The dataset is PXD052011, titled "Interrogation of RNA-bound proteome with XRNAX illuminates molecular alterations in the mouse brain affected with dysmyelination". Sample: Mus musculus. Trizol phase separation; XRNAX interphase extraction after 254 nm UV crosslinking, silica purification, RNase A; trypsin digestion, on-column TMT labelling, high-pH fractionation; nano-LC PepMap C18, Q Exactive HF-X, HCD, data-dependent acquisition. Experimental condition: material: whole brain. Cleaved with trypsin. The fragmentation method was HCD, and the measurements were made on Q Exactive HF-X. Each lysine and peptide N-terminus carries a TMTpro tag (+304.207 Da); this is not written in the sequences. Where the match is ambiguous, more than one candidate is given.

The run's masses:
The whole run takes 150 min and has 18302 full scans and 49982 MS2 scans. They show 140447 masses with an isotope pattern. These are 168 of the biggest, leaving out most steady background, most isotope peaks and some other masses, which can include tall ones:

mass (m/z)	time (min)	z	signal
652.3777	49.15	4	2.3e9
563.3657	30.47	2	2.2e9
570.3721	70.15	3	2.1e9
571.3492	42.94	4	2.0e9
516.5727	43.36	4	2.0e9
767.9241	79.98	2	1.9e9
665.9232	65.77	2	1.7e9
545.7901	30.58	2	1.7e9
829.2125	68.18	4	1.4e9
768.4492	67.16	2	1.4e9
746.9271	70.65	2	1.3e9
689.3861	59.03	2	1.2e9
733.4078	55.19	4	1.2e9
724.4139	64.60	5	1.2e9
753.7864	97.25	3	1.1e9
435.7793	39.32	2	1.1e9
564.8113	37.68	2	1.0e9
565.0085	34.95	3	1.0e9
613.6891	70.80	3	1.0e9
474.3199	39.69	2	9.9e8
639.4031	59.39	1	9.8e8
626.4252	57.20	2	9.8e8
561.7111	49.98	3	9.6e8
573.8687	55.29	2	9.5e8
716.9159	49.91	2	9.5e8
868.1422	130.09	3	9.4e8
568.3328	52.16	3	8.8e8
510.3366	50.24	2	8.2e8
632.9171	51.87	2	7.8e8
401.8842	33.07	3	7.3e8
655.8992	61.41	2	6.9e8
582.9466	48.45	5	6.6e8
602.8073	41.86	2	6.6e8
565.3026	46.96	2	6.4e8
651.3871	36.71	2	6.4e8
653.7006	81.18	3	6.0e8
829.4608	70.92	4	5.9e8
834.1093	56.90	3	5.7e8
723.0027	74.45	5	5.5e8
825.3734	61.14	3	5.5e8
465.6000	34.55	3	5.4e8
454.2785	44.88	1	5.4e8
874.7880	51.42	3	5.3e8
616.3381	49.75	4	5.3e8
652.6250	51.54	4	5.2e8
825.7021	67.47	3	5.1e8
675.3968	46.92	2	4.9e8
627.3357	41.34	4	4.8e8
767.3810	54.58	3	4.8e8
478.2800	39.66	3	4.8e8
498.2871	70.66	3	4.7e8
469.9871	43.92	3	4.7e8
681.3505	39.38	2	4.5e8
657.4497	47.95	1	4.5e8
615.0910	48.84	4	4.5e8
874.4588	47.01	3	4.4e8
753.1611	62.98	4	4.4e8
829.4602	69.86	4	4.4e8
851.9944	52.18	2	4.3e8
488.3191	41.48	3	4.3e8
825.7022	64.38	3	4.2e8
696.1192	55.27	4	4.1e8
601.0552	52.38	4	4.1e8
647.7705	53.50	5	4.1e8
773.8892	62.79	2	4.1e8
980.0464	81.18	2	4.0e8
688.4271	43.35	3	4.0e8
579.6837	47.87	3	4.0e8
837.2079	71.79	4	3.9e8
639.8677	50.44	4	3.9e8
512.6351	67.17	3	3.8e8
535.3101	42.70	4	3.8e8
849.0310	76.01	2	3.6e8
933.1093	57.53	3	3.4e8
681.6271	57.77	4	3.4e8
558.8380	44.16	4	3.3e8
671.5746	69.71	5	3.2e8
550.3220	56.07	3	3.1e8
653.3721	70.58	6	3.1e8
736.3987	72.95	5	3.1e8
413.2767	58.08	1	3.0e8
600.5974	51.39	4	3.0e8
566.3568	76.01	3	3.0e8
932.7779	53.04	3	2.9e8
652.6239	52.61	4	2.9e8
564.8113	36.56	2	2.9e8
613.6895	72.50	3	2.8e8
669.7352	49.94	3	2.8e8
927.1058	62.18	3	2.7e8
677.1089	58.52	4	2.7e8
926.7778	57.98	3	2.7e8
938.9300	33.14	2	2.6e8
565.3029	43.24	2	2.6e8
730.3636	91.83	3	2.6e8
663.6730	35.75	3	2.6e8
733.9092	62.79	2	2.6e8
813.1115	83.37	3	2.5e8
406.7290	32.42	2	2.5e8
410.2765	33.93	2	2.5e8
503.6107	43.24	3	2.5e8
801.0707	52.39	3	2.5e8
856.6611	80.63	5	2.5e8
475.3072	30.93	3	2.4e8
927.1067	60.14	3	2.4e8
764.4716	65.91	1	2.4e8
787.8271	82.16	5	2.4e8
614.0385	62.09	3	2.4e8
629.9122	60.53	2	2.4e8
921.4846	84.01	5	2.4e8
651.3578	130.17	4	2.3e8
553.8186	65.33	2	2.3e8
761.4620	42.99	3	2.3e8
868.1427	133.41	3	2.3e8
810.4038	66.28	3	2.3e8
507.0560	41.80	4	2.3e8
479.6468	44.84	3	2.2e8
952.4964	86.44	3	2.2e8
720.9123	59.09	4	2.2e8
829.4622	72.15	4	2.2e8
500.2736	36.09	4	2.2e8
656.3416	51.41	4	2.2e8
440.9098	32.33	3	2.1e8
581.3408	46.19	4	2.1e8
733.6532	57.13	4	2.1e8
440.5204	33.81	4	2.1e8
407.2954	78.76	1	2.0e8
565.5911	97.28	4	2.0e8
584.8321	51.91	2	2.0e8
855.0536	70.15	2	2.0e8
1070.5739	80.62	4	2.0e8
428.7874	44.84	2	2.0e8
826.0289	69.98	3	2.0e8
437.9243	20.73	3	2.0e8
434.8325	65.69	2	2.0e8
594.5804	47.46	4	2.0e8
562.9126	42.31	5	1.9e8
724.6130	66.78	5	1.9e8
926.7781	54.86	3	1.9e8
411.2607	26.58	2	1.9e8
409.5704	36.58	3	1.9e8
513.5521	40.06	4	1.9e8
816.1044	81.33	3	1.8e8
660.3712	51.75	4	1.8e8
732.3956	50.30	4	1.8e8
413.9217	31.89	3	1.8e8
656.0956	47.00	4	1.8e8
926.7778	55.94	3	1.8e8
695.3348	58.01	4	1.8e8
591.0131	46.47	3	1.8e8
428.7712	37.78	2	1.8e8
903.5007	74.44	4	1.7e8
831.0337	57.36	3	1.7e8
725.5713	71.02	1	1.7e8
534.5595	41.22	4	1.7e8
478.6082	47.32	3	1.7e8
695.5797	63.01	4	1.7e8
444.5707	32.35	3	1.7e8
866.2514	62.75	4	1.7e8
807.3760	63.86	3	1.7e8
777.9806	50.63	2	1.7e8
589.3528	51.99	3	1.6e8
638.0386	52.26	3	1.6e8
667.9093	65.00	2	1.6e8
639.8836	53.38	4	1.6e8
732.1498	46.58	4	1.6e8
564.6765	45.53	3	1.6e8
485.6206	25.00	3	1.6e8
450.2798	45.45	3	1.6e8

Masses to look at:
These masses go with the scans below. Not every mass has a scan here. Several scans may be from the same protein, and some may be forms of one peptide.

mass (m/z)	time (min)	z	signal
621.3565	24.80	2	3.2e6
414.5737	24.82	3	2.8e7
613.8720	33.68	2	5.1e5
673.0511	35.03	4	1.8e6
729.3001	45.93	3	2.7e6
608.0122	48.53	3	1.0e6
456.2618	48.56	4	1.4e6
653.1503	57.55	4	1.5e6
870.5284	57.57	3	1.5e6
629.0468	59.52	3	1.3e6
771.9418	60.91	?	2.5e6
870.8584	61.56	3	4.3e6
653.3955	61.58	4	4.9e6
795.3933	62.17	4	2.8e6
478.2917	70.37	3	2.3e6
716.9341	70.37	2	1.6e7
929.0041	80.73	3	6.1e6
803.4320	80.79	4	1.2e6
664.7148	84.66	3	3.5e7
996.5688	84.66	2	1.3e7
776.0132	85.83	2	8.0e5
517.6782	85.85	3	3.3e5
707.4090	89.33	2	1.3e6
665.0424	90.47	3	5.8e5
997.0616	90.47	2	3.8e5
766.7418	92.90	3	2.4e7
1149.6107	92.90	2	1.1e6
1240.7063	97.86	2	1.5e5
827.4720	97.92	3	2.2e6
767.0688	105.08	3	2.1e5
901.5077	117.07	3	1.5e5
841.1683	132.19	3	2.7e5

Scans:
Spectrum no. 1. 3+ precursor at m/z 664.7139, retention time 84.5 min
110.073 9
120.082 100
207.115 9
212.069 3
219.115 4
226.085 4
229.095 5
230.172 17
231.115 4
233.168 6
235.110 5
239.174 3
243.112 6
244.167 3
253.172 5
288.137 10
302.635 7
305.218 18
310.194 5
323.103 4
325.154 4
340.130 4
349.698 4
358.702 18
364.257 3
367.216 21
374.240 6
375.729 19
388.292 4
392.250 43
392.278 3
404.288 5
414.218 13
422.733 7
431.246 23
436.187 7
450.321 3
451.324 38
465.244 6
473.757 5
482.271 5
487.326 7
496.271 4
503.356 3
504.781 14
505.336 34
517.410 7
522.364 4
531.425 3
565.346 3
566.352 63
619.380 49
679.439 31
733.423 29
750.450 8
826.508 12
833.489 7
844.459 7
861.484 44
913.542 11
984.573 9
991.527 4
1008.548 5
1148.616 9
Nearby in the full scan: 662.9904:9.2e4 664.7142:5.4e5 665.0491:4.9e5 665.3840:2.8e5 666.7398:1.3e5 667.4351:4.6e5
Possible identities:
#1 SLNNQFASFIDK (confident, 99%)
Source protein: Keratin, type II cytoskeletal 1 (KRT1, P04264, Homo sapiens) (or a close relative), a common contaminant
Peak identities: y1+ at 451.324 | y2+ at 566.352 | y3+ at 679.439 | y4+ at 826.508 | y5+ at 913.542 | y6+ at 984.573 | b1+ at 392.250 | b2+ at 505.336 | b3+ at 619.380 | b4+ at 733.423 | b5+ at 861.484 | b6+ at 1008.548 | b2-H2O+ at 487.326 | b5-NH3+ at 844.459 | b6-NH3+ at 991.527 | b8-H2O+ at 1148.616 | a1+ at 364.257 | a5+ at 833.489 | SF-CO internal at 207.115 | FA internal at 219.115 | NN internal at 229.095 | SF internal at 235.110 | NQ internal at 243.112 | immonium F at 120.082 | cleaved tag at 305.218

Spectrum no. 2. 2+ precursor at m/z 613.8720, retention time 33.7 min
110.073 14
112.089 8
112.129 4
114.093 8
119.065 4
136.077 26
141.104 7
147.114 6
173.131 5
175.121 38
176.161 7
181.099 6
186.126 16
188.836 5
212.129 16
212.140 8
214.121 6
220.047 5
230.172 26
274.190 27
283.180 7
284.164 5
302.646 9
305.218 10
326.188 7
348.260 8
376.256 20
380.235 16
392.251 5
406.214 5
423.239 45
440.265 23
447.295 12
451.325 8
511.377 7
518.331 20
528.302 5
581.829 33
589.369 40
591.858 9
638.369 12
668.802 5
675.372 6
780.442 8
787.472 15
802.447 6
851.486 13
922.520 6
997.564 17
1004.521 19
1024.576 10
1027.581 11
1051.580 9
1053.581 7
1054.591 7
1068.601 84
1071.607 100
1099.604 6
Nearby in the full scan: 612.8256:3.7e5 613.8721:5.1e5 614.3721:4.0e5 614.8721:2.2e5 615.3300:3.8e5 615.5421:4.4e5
Possible identities:
#1 AAAAPTPPAR (confident, 99%)
Source protein: Serine/arginine repetitive matrix protein 3 (Srrm3, Q80WV7)
Peak identities: y1+ at 175.121 | y4+ at 440.265 | y6+ at 638.369 | y8+ at 780.442 | y9+ at 851.486 | b1+ at 376.256 | b2+ at 447.295 | b3+ at 518.331 | b4+ at 589.369 | b6+ at 787.472 | y3-NH3+ at 326.188 | y4-NH3+ at 423.239 | a1+ at 348.260 | AAA internal at 214.121 | immonium R-NH3 at 112.089 | cleaved tag at 305.218

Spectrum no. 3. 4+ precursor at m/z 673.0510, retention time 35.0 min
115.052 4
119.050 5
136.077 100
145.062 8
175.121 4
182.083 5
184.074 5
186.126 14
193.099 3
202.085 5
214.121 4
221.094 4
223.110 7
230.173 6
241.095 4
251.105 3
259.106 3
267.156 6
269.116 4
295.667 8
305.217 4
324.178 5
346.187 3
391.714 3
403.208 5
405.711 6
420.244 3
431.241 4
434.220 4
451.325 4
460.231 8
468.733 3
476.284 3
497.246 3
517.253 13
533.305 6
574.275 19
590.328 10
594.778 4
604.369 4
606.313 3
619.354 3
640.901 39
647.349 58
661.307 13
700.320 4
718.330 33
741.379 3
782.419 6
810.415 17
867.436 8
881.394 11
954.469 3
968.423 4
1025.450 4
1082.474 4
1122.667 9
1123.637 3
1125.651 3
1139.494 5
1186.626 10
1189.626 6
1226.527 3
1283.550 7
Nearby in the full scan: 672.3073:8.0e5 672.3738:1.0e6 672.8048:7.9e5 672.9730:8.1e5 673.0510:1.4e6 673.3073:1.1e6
Possible identities:
#1 GGGGGGYGSGGSSYGSGGGSYGSGGGGGGGR with an M+1 precursor (tentative, 40%)
#2 something unlisted (tentative, 60%)
Source protein: Keratin, type II cytoskeletal 1 (KRT1, P04264, Homo sapiens) (or a close relative), a common contaminant, if the peptide is right
Peak identities: y1+ at 175.121 | y4+ at 346.187 | y5+ at 403.208 | y6+ at 460.231 | y7+ at 517.253 | y8+ at 574.275 | y9+ at 661.307 | y10+ at 718.330 | y11+ at 881.394 | y12+ at 968.423 | y13+ at 1025.450 | y14+ at 1082.474 | y15+ at 1139.494 | y16+ at 1226.527 | y17+ at 1283.550 | b3+ at 476.284 | b4+ at 533.305 | b5+ at 590.328 | b6+ at 647.349 | b7+ at 810.415 | b8+ at 867.436 | b9+ at 954.469 | y10-H2O+ at 700.320 | a6+ at 619.354 | a7+ at 782.419 | GG internal at 115.052 | GS internal at 145.062 | GSG-H2O internal at 184.074 | GY-CO internal at 193.099 | GSG internal at 202.085 | GY internal at 221.094 | SY-CO internal at 223.110 | SY internal at 251.105 | GSGG internal at 259.106 | immonium Y at 136.077 | cleaved tag at 305.217

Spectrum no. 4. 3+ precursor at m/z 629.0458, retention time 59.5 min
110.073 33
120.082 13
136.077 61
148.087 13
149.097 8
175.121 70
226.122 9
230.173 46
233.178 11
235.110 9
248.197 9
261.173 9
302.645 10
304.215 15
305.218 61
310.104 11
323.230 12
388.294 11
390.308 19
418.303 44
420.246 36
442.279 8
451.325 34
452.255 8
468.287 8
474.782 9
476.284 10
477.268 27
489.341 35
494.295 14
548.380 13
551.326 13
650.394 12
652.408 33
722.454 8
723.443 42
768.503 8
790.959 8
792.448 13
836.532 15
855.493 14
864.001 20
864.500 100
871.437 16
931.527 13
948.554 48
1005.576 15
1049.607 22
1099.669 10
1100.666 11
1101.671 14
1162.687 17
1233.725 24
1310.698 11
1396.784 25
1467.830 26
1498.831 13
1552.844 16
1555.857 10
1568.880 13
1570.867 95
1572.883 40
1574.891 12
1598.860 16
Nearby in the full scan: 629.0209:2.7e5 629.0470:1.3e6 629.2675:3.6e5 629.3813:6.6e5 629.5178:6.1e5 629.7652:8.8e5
Possible identities:
#1 LAYAITPEKDR (confident, 99%)
Source protein: Sodium-dependent dopamine transporter (Slc6a3, Q61327)
Peak identities: y1+ at 175.121 | y3+ at 722.454 | y5+ at 948.554 | y5++ at 474.782 | y6+ at 1049.607 | y7+ at 1162.687 | y8+ at 1233.725 | y9+ at 1396.784 | y10+ at 1467.830 | b1+ at 418.303 | b2+ at 489.341 | b3+ at 652.408 | b4+ at 723.443 | b5+ at 836.532 | y5-NH3+ at 931.527 | a1+ at 390.308 | immonium Y at 136.077 | cleaved tag at 305.218

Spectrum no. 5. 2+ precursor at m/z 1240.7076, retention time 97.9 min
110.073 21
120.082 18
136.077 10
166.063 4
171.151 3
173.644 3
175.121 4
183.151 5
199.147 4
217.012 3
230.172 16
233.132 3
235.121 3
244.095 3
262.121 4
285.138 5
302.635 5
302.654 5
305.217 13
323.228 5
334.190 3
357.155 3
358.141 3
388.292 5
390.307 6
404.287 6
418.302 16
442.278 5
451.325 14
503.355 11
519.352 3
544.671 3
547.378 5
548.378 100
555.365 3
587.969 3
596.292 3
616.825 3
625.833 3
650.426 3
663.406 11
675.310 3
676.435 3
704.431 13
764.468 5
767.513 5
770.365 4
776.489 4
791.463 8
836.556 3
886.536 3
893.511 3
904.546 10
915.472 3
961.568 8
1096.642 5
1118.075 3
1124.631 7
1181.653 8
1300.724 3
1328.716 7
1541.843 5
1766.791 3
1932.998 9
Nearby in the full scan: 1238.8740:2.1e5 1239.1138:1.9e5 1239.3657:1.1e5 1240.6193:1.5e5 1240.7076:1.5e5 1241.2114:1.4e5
Possible identities:
#1 ITGQSLGYGFVNYIDPK (confident, 99%)
Source protein: ELAV-like protein 4 (Elavl4, Q61701) (or a close relative)
Peak identities: y1+ at 451.325 | y2+ at 548.378 | y3+ at 663.406 | y4+ at 776.489 | b1+ at 418.302 | b2+ at 519.352 | b4+ at 704.431 | b5+ at 791.463 | b6+ at 904.546 | b7+ at 961.568 | b8+ at 1124.631 | b9+ at 1181.653 | b10+ at 1328.716 | b12+ at 1541.843 | b15+ at 1932.998 | b6-H2O+ at 886.536 | a1+ at 390.307 | a4+ at 676.435 | a8+ at 1096.642 | a10+ at 1300.724 | immonium F at 120.082 | immonium Y at 136.077 | cleaved tag at 305.217

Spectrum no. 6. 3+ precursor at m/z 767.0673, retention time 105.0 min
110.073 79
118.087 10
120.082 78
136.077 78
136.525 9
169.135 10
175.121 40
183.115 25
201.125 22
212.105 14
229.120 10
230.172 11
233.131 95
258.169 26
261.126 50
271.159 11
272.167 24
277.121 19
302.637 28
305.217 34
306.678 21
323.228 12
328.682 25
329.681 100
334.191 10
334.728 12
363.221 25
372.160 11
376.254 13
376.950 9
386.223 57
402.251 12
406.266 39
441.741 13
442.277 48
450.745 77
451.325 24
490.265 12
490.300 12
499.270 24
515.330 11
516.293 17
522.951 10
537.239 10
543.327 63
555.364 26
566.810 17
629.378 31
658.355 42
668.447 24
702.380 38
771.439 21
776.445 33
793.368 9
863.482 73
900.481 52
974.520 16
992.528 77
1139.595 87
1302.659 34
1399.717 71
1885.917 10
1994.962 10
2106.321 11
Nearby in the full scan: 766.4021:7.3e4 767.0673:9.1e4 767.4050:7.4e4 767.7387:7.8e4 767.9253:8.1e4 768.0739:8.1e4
Possible identities:
#1 THN[+0.9840]LEPYFESFINNLR (confident, 99%)
Source protein: Keratin, type II cytoskeletal 1 (KRT1, P04264, Homo sapiens) (or a close relative), a common contaminant
Peak identities: y1+ at 175.121 | y3+ at 402.251 | y4+ at 516.293 | y5+ at 629.378 | y6+ at 776.445 | y7+ at 863.482 | y8+ at 992.528 | y9+ at 1139.595 | y10+ at 1302.659 | y11+ at 1399.717 | b1+ at 406.266 | b2+ at 543.327 | b2++ at 272.167 | b3+ at 658.355 | b3++ at 329.681 | b4+ at 771.439 | b4++ at 386.223 | b5+ at 900.481 | b5++ at 450.745 | b6++ at 499.270 | y5-NH3++ at 306.678 | y8-H2O+ at 974.520 | b5-H2O++ at 441.741 | b6-H2O++ at 490.265 | b14-NH3+ at 1994.962 | a2+ at 515.330 | N[+0.9840]L-CO internal at 201.125 | N[+0.9840]L internal at 229.120 | PY-CO internal at 233.131 | PY internal at 261.126 | FE internal at 277.121 | EPYF internal at 537.239 | immonium H at 110.073 | immonium F at 120.082 | immonium Y at 136.077 | cleaved tag at 305.217

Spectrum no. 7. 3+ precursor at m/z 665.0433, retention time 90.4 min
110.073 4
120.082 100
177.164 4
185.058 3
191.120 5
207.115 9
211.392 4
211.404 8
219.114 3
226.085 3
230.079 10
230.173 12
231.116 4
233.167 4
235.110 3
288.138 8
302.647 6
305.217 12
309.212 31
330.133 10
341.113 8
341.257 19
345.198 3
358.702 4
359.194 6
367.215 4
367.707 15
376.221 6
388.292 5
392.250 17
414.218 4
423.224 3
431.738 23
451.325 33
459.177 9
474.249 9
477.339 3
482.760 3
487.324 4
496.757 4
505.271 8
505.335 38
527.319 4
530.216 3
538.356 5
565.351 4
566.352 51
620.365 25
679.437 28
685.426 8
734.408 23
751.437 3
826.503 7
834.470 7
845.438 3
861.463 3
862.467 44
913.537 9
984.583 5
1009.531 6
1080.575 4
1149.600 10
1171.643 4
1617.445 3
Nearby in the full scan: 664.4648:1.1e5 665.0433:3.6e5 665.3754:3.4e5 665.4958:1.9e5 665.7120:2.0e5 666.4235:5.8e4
Against scan 1, the neutral mass is about 0.99 Da heavier. Recurring here: that scan's b1+, b2+, y1+, y2+, y3+, y4+, y5+ and y6+. Shifted by that mass: scan 1's b3+ to 620.365, b4+ to 734.408, b5+ to 862.467, b6+ to 1009.531.
Possible identities:
#1 SLN[+0.9840]NQFASFIDK (confident, 98%)
Source protein: Keratin, type II cytoskeletal 1 (KRT1, P04264, Homo sapiens) (or a close relative), a common contaminant
Peak identities: y1+ at 451.325 | y2+ at 566.352 | y3+ at 679.437 | y4+ at 826.503 | y5+ at 913.537 | y6+ at 984.583 | b1+ at 392.250 | b2+ at 505.335 | b3+ at 620.365 | b4+ at 734.408 | b5+ at 862.467 | b6+ at 1009.531 | b7+ at 1080.575 | b2-H2O+ at 487.324 | b5-NH3+ at 845.438 | b8-H2O+ at 1149.600 | a2+ at 477.339 | a5+ at 834.470 | FA-CO internal at 191.120 | SF-CO internal at 207.115 | FA internal at 219.114 | N[+0.9840]N internal at 230.079 | SF internal at 235.110 | immonium F at 120.082 | cleaved tag at 305.217

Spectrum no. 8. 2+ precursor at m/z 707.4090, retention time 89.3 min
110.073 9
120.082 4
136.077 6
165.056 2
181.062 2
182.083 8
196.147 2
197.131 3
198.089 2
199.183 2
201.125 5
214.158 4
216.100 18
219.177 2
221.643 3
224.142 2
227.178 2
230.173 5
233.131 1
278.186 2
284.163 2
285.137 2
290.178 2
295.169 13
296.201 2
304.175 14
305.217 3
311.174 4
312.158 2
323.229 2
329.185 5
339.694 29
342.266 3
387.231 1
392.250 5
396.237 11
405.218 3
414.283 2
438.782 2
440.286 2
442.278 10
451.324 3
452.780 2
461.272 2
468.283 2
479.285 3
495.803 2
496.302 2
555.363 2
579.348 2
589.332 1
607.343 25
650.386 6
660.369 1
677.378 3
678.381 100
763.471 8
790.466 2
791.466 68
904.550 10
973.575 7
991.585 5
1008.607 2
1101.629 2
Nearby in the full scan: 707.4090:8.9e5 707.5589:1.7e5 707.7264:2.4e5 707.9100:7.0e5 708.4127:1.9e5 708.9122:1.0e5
Possible identities:
#1 SSQALLSQLY (confident, 99%)
Source protein: ELAV-like protein 4 (Elavl4, Q61701)
Peak identities: y1+ at 182.083 | y2+ at 295.169 | b1+ at 392.250 | b2+ at 479.285 | b3+ at 607.343 | b4+ at 678.381 | b5+ at 791.466 | b6+ at 904.550 | b7+ at 991.585 | y3-H2O+ at 405.218 | b2-H2O+ at 461.272 | b3-H2O+ at 589.332 | b4-H2O+ at 660.369 | b7-H2O+ at 973.575 | b8-H2O+ at 1101.629 | a3+ at 579.348 | a4+ at 650.386 | a5+ at 763.471 | SQ-H2O internal at 198.089 | LL-CO internal at 199.183 | LS internal at 201.125 | SQ internal at 216.100 | LL internal at 227.178 | LSQ-H2O internal at 311.174 | LSQ internal at 329.185 | immonium Y at 136.077 | cleaved tag at 305.217

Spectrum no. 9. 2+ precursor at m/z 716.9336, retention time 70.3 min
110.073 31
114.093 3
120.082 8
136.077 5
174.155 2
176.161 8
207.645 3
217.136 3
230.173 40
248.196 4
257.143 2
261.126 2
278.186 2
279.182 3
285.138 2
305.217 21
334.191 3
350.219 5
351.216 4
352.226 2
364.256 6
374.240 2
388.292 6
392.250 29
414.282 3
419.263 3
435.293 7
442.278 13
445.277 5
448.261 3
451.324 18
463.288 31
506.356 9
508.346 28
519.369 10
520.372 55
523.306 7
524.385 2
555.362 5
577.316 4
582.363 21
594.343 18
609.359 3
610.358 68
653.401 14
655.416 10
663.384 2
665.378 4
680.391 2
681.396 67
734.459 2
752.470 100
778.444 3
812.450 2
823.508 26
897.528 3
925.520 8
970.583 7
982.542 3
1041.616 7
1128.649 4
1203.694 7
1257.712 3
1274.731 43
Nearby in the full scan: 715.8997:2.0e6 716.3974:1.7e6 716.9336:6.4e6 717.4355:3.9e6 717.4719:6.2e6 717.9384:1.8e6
Possible identities:
#1 SAFAPFGK (confident, 99%)
Source protein: Nucleolysin TIAR (Tial1, P70318)
Peak identities: y1+ at 451.324 | y2+ at 508.346 | y3+ at 655.416 | y4+ at 752.470 | y5+ at 823.508 | y6+ at 970.583 | y7+ at 1041.616 | b1+ at 392.250 | b2+ at 463.288 | b3+ at 610.358 | b4+ at 681.396 | b5+ at 778.444 | b6+ at 925.520 | b7+ at 982.542 | y4-H2O+ at 734.459 | b2-H2O+ at 445.277 | b4-H2O+ at 663.384 | a1+ at 364.256 | a2+ at 435.293 | a3+ at 582.363 | a4+ at 653.401 | a6+ at 897.528 | immonium F at 120.082 | cleaved tag at 305.217

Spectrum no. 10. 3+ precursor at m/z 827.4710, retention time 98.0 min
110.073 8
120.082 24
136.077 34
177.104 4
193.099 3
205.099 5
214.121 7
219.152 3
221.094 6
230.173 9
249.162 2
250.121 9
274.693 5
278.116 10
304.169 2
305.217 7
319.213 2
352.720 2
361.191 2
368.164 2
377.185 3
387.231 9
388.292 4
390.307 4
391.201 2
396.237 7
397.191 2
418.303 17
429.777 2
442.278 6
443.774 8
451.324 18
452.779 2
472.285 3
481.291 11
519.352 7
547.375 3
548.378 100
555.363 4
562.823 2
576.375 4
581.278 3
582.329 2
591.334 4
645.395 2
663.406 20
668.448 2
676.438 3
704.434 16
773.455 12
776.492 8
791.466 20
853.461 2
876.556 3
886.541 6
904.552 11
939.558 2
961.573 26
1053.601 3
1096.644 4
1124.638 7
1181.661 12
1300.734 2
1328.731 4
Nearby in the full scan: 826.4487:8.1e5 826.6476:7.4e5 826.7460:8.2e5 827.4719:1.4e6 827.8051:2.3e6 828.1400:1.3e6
The same neutral mass as scan 5, in a different charge state and at about the same time. Recurring here: that scan's b7+, b8+, b9+, b10+, y1+, y2+, y3+ and y4+.
Possible identities:
#1 ITGQSLGYGFVNYIDPK (confident, 99%)
Source protein: ELAV-like protein 4 (Elavl4, Q61701) (or a close relative)
Peak identities: y1+ at 451.324 | y2+ at 548.378 | y2++ at 274.693 | y3+ at 663.406 | y4+ at 776.492 | y5+ at 939.558 | y6+ at 1053.601 | b1+ at 418.303 | b2+ at 519.352 | b3+ at 576.375 | b4+ at 704.434 | b5+ at 791.466 | b6+ at 904.552 | b7+ at 961.573 | b8+ at 1124.638 | b9+ at 1181.661 | b10+ at 1328.731 | y3-H2O+ at 645.395 | b5-H2O+ at 773.455 | b6-H2O+ at 886.541 | a1+ at 390.307 | a4+ at 676.438 | a6+ at 876.556 | a8+ at 1096.644 | a10+ at 1300.734 | GF-CO internal at 177.104 | GY-CO internal at 193.099 | GF internal at 205.099 | VN internal at 214.121 | GY internal at 221.094 | NY-CO internal at 250.121 | NY internal at 278.116 | GFV internal at 304.169 | FVN internal at 361.191 | YGF internal at 368.164 | VNY internal at 377.185 | NYI internal at 391.201 | immonium F at 120.082 | immonium Y at 136.077 | cleaved tag at 305.217

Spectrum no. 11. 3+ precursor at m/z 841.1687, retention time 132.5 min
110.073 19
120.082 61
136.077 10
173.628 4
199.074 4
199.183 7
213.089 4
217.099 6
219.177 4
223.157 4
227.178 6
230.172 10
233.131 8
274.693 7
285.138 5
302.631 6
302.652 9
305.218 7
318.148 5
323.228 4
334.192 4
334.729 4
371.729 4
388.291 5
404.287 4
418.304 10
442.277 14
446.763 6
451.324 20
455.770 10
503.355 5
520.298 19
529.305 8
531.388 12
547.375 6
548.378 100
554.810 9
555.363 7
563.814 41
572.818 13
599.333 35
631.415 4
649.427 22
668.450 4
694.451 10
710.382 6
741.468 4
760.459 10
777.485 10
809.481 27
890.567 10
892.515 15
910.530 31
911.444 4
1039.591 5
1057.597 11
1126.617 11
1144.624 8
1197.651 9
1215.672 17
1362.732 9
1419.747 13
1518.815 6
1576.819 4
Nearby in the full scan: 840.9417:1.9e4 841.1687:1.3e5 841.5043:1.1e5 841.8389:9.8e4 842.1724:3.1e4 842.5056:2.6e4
Possible identities:
#1 LLYDTFSAFGVILQTPK (confident, 99%)
Source protein: Splicing factor 3B subunit 4 (Sf3b4, Q8QZY9)
Peak identities: y1+ at 451.324 | y2+ at 548.378 | y2++ at 274.693 | y3+ at 649.427 | y4+ at 777.485 | y5+ at 890.567 | b1+ at 418.304 | b2+ at 531.388 | b3+ at 694.451 | b4+ at 809.481 | b5+ at 910.530 | b6+ at 1057.597 | b7+ at 1144.624 | b8+ at 1215.672 | b9+ at 1362.732 | b10+ at 1419.747 | b11+ at 1518.815 | y3-H2O+ at 631.415 | y4-NH3+ at 760.459 | b5-H2O+ at 892.515 | b6-H2O+ at 1039.591 | b7-H2O+ at 1126.617 | b8-H2O+ at 1197.651 | IL-CO internal at 199.183 | IL internal at 227.178 | immonium F at 120.082 | immonium Y at 136.077 | cleaved tag at 305.218

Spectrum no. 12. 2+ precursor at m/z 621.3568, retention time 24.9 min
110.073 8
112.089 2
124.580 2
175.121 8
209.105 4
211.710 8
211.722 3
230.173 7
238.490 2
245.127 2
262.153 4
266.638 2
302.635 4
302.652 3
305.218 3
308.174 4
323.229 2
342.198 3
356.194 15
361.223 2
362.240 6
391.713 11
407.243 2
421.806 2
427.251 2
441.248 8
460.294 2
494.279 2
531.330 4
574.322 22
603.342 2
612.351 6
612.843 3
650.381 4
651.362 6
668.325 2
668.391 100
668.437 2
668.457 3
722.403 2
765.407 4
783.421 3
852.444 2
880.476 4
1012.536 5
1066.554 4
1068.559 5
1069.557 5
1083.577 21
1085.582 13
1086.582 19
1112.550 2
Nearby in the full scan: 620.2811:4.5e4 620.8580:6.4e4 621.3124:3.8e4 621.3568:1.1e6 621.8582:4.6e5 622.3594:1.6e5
Possible identities:
#1 GPN[+0.9840]HAVVSR (confident, 99%)
Source protein: Serotransferrin (TF, Q29443, Bos taurus), a common contaminant
Peak identities: y1+ at 175.121 | y2+ at 262.153 | y3+ at 361.223 | y4+ at 460.294 | y5+ at 531.330 | y6+ at 668.391 | y7+ at 783.421 | y8+ at 880.476 | b1+ at 362.240 | b3+ at 574.322 | b4++ at 356.194 | b5++ at 391.713 | b6++ at 441.248 | y2-NH3+ at 245.127 | y6-H2O+ at 650.381 | y6-NH3+ at 651.362 | y7-H2O+ at 765.407 | p-H2O++ at 612.351 | p-NH3++ at 612.843 | HA internal at 209.105 | HAV internal at 308.174 | HAVV internal at 407.243 | immonium H at 110.073 | immonium R-NH3 at 112.089 | cleaved tag at 305.218

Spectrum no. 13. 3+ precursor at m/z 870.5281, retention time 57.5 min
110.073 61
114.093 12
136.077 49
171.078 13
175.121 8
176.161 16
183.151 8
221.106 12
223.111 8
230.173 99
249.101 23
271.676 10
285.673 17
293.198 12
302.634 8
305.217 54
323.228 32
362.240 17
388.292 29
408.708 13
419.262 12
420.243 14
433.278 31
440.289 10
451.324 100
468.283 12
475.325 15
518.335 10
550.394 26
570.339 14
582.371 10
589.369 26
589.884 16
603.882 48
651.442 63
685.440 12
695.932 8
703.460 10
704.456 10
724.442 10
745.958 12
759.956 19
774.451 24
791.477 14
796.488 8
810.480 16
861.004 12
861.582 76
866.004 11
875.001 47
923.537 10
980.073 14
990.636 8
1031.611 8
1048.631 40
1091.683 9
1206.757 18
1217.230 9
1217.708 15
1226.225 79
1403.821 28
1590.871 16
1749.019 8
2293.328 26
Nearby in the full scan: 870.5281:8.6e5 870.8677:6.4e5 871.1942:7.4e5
Possible identities:
#1 GLNGQKPSGATEPITVK (confident, 99%)
Source protein: ELAV-like protein 4 (Elavl4, Q61701)
Peak identities: y1+ at 451.324 | y2+ at 550.394 | y3+ at 651.442 | y5+ at 861.582 | y7+ at 1091.683 | y11+ at 1403.821 | b1+ at 362.240 | b2+ at 475.325 | b3+ at 589.369 | b5+ at 774.451 | b6+ at 1206.757 | b6++ at 603.882 | b8++ at 695.932 | b9++ at 724.442 | b10++ at 759.956 | b11++ at 810.480 | b12++ at 875.001 | b13++ at 923.537 | b14++ at 980.073 | b12-H2O++ at 866.004 | cleaved tag at 305.217

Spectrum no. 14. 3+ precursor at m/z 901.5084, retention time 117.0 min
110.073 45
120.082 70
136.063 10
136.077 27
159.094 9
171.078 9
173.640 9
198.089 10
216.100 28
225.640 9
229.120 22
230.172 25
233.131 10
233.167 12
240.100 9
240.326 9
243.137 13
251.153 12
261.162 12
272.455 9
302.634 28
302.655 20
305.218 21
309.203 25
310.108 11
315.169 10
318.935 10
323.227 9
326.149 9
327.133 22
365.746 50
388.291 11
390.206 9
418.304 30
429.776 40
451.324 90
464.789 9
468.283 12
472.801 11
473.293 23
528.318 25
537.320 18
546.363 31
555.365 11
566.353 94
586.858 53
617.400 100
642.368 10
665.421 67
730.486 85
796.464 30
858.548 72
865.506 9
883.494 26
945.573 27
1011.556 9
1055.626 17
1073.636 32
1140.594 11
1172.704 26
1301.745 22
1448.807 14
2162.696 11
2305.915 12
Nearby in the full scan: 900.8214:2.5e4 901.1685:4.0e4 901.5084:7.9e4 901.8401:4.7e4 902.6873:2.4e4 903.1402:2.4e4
Possible identities:
#1 LQALQSQVEFLEQSMVDK with an M+1 precursor (confident, 99%)
Source protein: Unconventional myosin-XVIIIa (Myo18a, Q9JMH9)
Peak identities: y1+ at 451.324 | y2+ at 566.353 | y3+ at 665.421 | y4+ at 796.464 | y5+ at 883.494 | y6+ at 1011.556 | y7+ at 1140.594 | b1+ at 418.304 | b2+ at 546.363 | b3+ at 617.400 | b4+ at 730.486 | b5+ at 858.548 | b6+ at 945.573 | b7+ at 1073.636 | b8+ at 1172.704 | b9+ at 1301.745 | b10+ at 1448.807 | b7-H2O+ at 1055.626 | QS-H2O internal at 198.089 | QS internal at 216.100 | VE internal at 229.120 | FL-CO internal at 233.167 | LE internal at 243.137 | FL internal at 261.162 | SQV internal at 315.169 | EFL internal at 390.206 | immonium F at 120.082 | cleaved tag at 305.218

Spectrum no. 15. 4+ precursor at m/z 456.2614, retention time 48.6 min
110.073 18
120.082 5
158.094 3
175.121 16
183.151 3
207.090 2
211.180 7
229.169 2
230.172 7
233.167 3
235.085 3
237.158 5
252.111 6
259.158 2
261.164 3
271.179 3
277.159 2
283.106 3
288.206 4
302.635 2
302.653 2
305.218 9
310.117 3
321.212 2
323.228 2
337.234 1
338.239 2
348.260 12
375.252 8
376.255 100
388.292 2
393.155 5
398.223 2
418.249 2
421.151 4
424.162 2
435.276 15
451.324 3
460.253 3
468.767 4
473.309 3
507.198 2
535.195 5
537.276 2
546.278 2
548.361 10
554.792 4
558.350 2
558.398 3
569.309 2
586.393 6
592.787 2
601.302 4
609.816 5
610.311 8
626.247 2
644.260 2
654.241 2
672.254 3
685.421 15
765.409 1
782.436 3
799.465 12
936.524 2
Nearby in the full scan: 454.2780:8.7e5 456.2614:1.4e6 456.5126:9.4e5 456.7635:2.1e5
Possible identities:
#1 APLQGDHNHLFIR (confident, 99%)
Source protein: RNA polymerase-associated protein LEO1 (Leo1, Q5XJE5)
Peak identities: y1+ at 175.121 | y2+ at 288.206 | y3+ at 435.276 | y4+ at 548.361 | y5+ at 685.421 | y6+ at 799.465 | y7+ at 936.524 | y7++ at 468.767 | y9++ at 554.792 | b1+ at 376.255 | b2+ at 473.309 | b3+ at 586.393 | b8++ at 569.309 | y1-NH3+ at 158.094 | y2-NH3+ at 271.179 | y3-NH3+ at 418.249 | y6-NH3+ at 782.436 | y7-NH3++ at 460.253 | y9-NH3++ at 546.278 | y10-H2O++ at 609.816 | y10-NH3++ at 610.311 | a1+ at 348.260 | a3+ at 558.398 | LF-CO internal at 233.167 | HN internal at 252.111 | LF internal at 261.164 | GDH internal at 310.117 | HLF internal at 398.223 | GDHN internal at 424.162 | immonium H at 110.073 | immonium F at 120.082 | cleaved tag at 305.218

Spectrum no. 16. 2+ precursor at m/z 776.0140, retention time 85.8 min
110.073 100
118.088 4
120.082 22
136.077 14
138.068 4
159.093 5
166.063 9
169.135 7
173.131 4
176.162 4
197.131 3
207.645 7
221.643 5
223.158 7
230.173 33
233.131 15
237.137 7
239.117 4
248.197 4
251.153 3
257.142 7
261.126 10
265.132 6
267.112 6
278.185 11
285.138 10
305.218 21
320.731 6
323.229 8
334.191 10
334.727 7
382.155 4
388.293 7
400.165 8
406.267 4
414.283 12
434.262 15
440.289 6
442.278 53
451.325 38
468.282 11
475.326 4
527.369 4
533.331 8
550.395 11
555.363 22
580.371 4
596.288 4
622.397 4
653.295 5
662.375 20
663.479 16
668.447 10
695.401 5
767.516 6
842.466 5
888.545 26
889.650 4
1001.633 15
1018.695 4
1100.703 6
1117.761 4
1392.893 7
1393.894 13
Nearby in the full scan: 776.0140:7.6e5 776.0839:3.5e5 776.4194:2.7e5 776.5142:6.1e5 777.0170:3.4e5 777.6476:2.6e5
Possible identities:
#1 EVELILVK (confident, 98%)
Source protein: Sodium-dependent dopamine transporter (Slc6a3, Q61327)
Peak identities: y1+ at 451.325 | y2+ at 550.395 | y3+ at 663.479 | y5+ at 889.650 | y6+ at 1018.695 | y7+ at 1117.761 | b1+ at 434.262 | b2+ at 533.331 | b3+ at 662.375 | b5+ at 888.545 | b6+ at 1001.633 | b7+ at 1100.703 | a1+ at 406.267 | cleaved tag at 305.218

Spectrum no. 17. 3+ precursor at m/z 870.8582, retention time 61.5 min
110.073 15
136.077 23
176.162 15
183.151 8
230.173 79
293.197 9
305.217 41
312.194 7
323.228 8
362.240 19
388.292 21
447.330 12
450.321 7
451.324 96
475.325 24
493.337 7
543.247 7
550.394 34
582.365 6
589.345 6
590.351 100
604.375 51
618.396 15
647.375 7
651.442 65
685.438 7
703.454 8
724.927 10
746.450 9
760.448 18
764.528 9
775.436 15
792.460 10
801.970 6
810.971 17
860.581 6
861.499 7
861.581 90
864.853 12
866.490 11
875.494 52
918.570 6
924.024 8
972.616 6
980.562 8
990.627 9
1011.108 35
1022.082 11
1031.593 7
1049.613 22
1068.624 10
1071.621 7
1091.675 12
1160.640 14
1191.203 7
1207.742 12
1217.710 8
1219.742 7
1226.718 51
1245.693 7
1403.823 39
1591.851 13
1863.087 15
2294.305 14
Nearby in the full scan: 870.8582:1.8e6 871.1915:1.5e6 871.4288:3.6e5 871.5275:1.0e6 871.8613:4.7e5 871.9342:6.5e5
Compared with scan 13, this peptide measures about 0.99 Da heavier. The peaks in common include scan 13's b1+, b2+, y1+, y2+, y3+, y5+, y7+ and y11+. Shifted by that mass, divided by the ion's charge: that scan's b3+ to 590.351, b5+ to 775.436, b6+ to 1207.742, b6++ to 604.375, b9++ to 724.927.
Possible identities:
#1 GLN[+0.9840]GQKPSGATEPITVK (confident, 99%)
Source protein: ELAV-like protein 4 (Elavl4, Q61701)
Peak identities: y1+ at 451.324 | y2+ at 550.394 | y3+ at 651.442 | y4+ at 764.528 | y5+ at 861.581 | y6+ at 990.627 | y7+ at 1091.675 | y9+ at 1219.742 | y11+ at 1403.823 | y12++ at 918.570 | y14++ at 1011.108 | y15++ at 1068.624 | b1+ at 362.240 | b2+ at 475.325 | b3+ at 590.351 | b4+ at 647.375 | b5+ at 775.436 | b6+ at 1207.742 | b6++ at 604.375 | b9++ at 724.927 | b10++ at 760.448 | b11++ at 810.971 | b12++ at 875.494 | b13++ at 924.024 | b14++ at 980.562 | y6-H2O+ at 972.616 | b11-H2O++ at 801.970 | b12-H2O++ at 866.490 | b15-H2O++ at 1022.082 | b16-H2O++ at 1071.621 | a2+ at 447.330 | p-H2O+++ at 864.853 | PIT internal at 312.194 | PSGATE internal at 543.247 | GQK internal at 618.396 | cleaved tag at 305.217

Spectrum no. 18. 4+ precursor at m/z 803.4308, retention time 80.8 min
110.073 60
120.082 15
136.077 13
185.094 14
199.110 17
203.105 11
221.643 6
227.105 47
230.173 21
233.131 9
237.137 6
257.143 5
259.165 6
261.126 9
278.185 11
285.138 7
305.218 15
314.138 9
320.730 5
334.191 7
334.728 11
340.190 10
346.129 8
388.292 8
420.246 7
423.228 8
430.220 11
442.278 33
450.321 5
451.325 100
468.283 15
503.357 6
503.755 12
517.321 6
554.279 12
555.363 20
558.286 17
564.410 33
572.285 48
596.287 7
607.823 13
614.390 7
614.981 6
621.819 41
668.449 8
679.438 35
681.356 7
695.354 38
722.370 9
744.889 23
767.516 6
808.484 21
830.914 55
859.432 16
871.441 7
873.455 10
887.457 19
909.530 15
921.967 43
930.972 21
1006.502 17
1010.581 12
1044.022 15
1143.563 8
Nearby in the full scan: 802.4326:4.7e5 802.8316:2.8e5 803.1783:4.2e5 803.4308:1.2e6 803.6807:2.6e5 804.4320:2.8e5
Possible identities:
#1 DTSNHFHVFVGDLSPEITTEDIK with an M+1 precursor (confident, 99%)
Source protein: Nucleolysin TIAR (Tial1, P70318)
Peak identities: y1+ at 451.325 | y2+ at 564.410 | y3+ at 679.438 | y4+ at 808.484 | y5+ at 909.530 | y6+ at 1010.581 | b1+ at 420.246 | b4+ at 722.370 | b5+ at 859.432 | b5++ at 430.220 | b6+ at 1006.502 | b6++ at 503.755 | b7+ at 1143.563 | b7++ at 572.285 | b8++ at 621.819 | b9++ at 695.354 | b10++ at 744.889 | b12++ at 830.914 | b12+++ at 554.279 | b13++ at 887.457 | b14++ at 930.972 | b16++ at 1044.022 | b14-H2O++ at 921.967 | SP internal at 185.094 | PE-CO internal at 199.110 | TT internal at 203.105 | PE internal at 227.105 | HV internal at 237.137 | HF-CO internal at 257.143 | HF internal at 285.138 | SPE internal at 314.138 | PEI internal at 340.190 | TED internal at 346.129 | immonium H at 110.073 | immonium F at 120.082 | cleaved tag at 305.218

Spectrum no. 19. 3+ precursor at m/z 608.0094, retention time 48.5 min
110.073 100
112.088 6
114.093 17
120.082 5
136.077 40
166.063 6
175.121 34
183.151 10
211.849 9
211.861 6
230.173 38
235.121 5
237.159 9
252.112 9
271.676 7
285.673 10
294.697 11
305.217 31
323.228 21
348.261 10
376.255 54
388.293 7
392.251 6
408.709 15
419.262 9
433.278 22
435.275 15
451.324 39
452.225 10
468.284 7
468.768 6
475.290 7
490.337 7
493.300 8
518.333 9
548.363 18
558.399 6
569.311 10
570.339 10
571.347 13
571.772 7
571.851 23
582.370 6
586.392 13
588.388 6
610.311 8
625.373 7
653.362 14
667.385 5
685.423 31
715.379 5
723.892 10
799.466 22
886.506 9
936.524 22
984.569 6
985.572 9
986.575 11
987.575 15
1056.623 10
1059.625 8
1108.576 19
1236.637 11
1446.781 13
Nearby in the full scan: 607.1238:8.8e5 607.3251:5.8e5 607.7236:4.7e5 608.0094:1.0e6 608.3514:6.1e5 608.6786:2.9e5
The same neutral mass as scan 15, at another charge and at about the same time. Shared peaks include that scan's b8++, y1+, y3+, y4+, y5+, y6+, y7+ and y7++.
Possible identities:
#1 APLQGDHNHLFIR (fairly confident, 90%)
Source protein: RNA polymerase-associated protein LEO1 (Leo1, Q5XJE5)
Peak identities: y1+ at 175.121 | y3+ at 435.275 | y4+ at 548.363 | y5+ at 685.423 | y6+ at 799.466 | y7+ at 936.524 | y7++ at 468.768 | y9+ at 1108.576 | y10+ at 1236.637 | y12+ at 1446.781 | y12++ at 723.892 | b1+ at 376.255 | b3+ at 586.392 | b6+ at 886.506 | b8++ at 569.311 | y10-NH3++ at 610.311 | y12-NH3++ at 715.379 | a1+ at 348.261 | a3+ at 558.399 | HN internal at 252.112 | immonium H at 110.073 | immonium R-NH3 at 112.088 | immonium F at 120.082 | cleaved tag at 305.217

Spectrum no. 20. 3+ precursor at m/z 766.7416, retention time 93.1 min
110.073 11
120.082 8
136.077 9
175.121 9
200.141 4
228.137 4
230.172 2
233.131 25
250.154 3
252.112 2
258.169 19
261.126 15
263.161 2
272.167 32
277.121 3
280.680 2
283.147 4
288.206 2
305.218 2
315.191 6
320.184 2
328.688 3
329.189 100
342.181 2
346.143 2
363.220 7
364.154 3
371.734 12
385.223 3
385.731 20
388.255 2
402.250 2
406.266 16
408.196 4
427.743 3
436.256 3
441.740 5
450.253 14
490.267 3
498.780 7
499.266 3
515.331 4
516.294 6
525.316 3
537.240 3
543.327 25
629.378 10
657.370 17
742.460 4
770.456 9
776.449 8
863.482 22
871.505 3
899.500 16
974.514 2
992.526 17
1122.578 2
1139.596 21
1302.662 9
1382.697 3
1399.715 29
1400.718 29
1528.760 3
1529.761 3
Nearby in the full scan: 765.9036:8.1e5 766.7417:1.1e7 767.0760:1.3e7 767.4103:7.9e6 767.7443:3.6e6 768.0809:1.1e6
Against scan 6, this peptide measures about 0.98 Da lighter. Recurring here: that scan's y4+, y5+, y6+, y7+, y8+, y9+, y10+ and y11+. Shifted by that mass, divided by the ion's charge: that scan's b3+ to 657.370, b3++ to 329.189, b4+ to 770.456, b4++ to 385.731, b5+ to 899.500.
Possible identities:
#1 THNLEPYFESFINNLR (confident, 99%)
Source protein: Keratin, type II cytoskeletal 1 (KRT1, P04264, Homo sapiens) (or a close relative), a common contaminant
Peak identities: y1+ at 175.121 | y2+ at 288.206 | y3+ at 402.250 | y4+ at 516.294 | y5+ at 629.378 | y5++ at 315.191 | y6+ at 776.449 | y7+ at 863.482 | y8+ at 992.526 | y9+ at 1139.596 | y10+ at 1302.662 | y11+ at 1399.715 | y12+ at 1528.760 | b1+ at 406.266 | b2+ at 543.327 | b2++ at 272.167 | b3+ at 657.370 | b3++ at 329.189 | b4+ at 770.456 | b4++ at 385.731 | b5+ at 899.500 | b5++ at 450.253 | b6++ at 498.780 | y3-NH3+ at 385.223 | y4-NH3+ at 499.266 | y8-H2O+ at 974.514 | y9-NH3+ at 1122.578 | y11-NH3+ at 1382.697 | b2-H2O+ at 525.316 | b2-H2O++ at 263.161 | b3-H2O++ at 320.184 | b5-NH3++ at 441.740 | b6-NH3++ at 490.267 | a2+ at 515.331 | a4+ at 742.460 | a5+ at 871.505 | NL-CO internal at 200.141 | NL internal at 228.137 | PY-CO internal at 233.131 | HN internal at 252.112 | PY internal at 261.126 | FE internal at 277.121 | INN internal at 342.181 | FES-H2O internal at 346.143 | FES internal at 364.154 | PYF internal at 408.196 | EPYF internal at 537.240 | immonium H at 110.073 | immonium F at 120.082 | immonium Y at 136.077 | cleaved tag at 305.218 | y11+ M+1 at 1400.718 | y12+ M+1 at 1529.761

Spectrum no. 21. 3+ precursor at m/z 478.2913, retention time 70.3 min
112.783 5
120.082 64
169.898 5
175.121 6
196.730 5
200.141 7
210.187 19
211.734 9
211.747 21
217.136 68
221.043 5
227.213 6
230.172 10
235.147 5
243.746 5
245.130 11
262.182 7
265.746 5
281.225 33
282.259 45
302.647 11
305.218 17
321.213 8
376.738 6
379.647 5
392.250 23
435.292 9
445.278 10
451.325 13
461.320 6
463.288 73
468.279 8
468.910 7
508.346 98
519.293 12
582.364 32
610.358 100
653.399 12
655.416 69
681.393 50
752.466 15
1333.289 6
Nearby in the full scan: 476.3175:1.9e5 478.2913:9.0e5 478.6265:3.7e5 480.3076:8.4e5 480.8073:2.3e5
Same neutral mass as scan 9, at another charge and at about the same time. Recurring here: scan 9's b1+, b2+, b3+, b4+, y1+, y2+, y3+ and y4+.
Possible identities:
#1 SAFAPFGK (confident, 99%)
Source protein: Nucleolysin TIAR (Tial1, P70318)
Peak identities: y1+ at 451.325 | y2+ at 508.346 | y3+ at 655.416 | y4+ at 752.466 | y4++ at 376.738 | b1+ at 392.250 | b2+ at 463.288 | b3+ at 610.358 | b4+ at 681.393 | b2-H2O+ at 445.278 | a2+ at 435.292 | a3+ at 582.364 | a4+ at 653.399 | PF-CO internal at 217.136 | PF internal at 245.130 | immonium F at 120.082 | cleaved tag at 305.218

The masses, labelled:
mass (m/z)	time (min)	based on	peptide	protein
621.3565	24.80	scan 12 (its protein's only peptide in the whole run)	GPN[+0.9840]HAVVSR	TF of Bos taurus, a contaminant (rests on one peptide)
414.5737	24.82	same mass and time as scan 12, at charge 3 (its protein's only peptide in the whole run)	GPN[+0.9840]HAVVSR	TF of Bos taurus, a contaminant (rests on one peptide)
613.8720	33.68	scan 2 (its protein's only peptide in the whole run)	AAAAPTPPAR	Srrm3 (rests on one peptide)
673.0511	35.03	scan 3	GGGGGGYGSGGSSYGSGGGSYGSGGGGGGGR with an M+1 precursor (only a guess)	KRT1 of Homo sapiens (or a close relative), a contaminant, if the peptide is right
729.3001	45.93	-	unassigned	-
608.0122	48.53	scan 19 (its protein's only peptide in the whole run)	APLQGDHNHLFIR	Leo1 (rests on one peptide)
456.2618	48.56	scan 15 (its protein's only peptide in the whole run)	APLQGDHNHLFIR	Leo1 (rests on one peptide)
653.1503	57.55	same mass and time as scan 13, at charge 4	GLNGQKPSGATEPITVK	Elavl4
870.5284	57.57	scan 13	GLNGQKPSGATEPITVK	Elavl4
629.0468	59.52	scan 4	LAYAITPEKDR	Slc6a3
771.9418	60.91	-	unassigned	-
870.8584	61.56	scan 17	GLN[+0.9840]GQKPSGATEPITVK	Elavl4
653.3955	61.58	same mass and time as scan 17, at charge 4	GLN[+0.9840]GQKPSGATEPITVK	Elavl4
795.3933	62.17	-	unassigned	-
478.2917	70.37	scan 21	SAFAPFGK	Tial1
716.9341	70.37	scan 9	SAFAPFGK	Tial1
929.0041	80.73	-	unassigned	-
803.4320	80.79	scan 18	DTSNHFHVFVGDLSPEITTEDIK with an M+1 precursor	Tial1
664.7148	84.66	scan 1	SLNNQFASFIDK	KRT1 of Homo sapiens (or a close relative), a contaminant
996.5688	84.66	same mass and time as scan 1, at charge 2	SLNNQFASFIDK	KRT1 of Homo sapiens (or a close relative), a contaminant
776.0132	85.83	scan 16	EVELILVK	Slc6a3
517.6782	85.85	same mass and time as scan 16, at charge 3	EVELILVK	Slc6a3
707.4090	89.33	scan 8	SSQALLSQLY	Elavl4
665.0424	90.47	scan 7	SLN[+0.9840]NQFASFIDK	KRT1 of Homo sapiens (or a close relative), a contaminant
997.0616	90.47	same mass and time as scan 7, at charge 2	SLN[+0.9840]NQFASFIDK	KRT1 of Homo sapiens (or a close relative), a contaminant
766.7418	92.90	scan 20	THNLEPYFESFINNLR	KRT1 of Homo sapiens (or a close relative), a contaminant
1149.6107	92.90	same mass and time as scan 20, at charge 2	THNLEPYFESFINNLR	KRT1 of Homo sapiens (or a close relative), a contaminant
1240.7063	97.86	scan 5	ITGQSLGYGFVNYIDPK	Elavl4 (or a close relative)
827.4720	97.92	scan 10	ITGQSLGYGFVNYIDPK	Elavl4 (or a close relative)
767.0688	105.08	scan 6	THN[+0.9840]LEPYFESFINNLR	KRT1 of Homo sapiens (or a close relative), a contaminant
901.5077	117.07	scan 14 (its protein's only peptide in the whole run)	LQALQSQVEFLEQSMVDK with an M+1 precursor	Myo18a (rests on one peptide)
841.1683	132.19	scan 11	LLYDTFSAFGVILQTPK	Sf3b4

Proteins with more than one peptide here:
- Scans 1, 6, 7 and 20: 2 peptides of Keratin, type II cytoskeletal 1 (KRT1, P04264, Homo sapiens), a common contaminant. These scans cover residues 186-197 and 224-239 of its 644 residues. Scan 3 may belong here too.
- Scans 4 and 16: 2 peptides of Sodium-dependent dopamine transporter (Slc6a3, Q61327). These scans cover residues 28-35 and 590-600 of its 619 residues.
- Scans 5, 8, 10, 13 and 17: 3 peptides of ELAV-like protein 4 (Elavl4, Q61701). These scans cover residues 87-103, 197-213 and 222-231 of its 385 residues. 1 of the peptides could also come from a close relative.
- Scans 9, 18 and 21: 2 peptides of Nucleolysin TIAR (Tial1, P70318). These scans cover residues 109-139 of its 392 residues.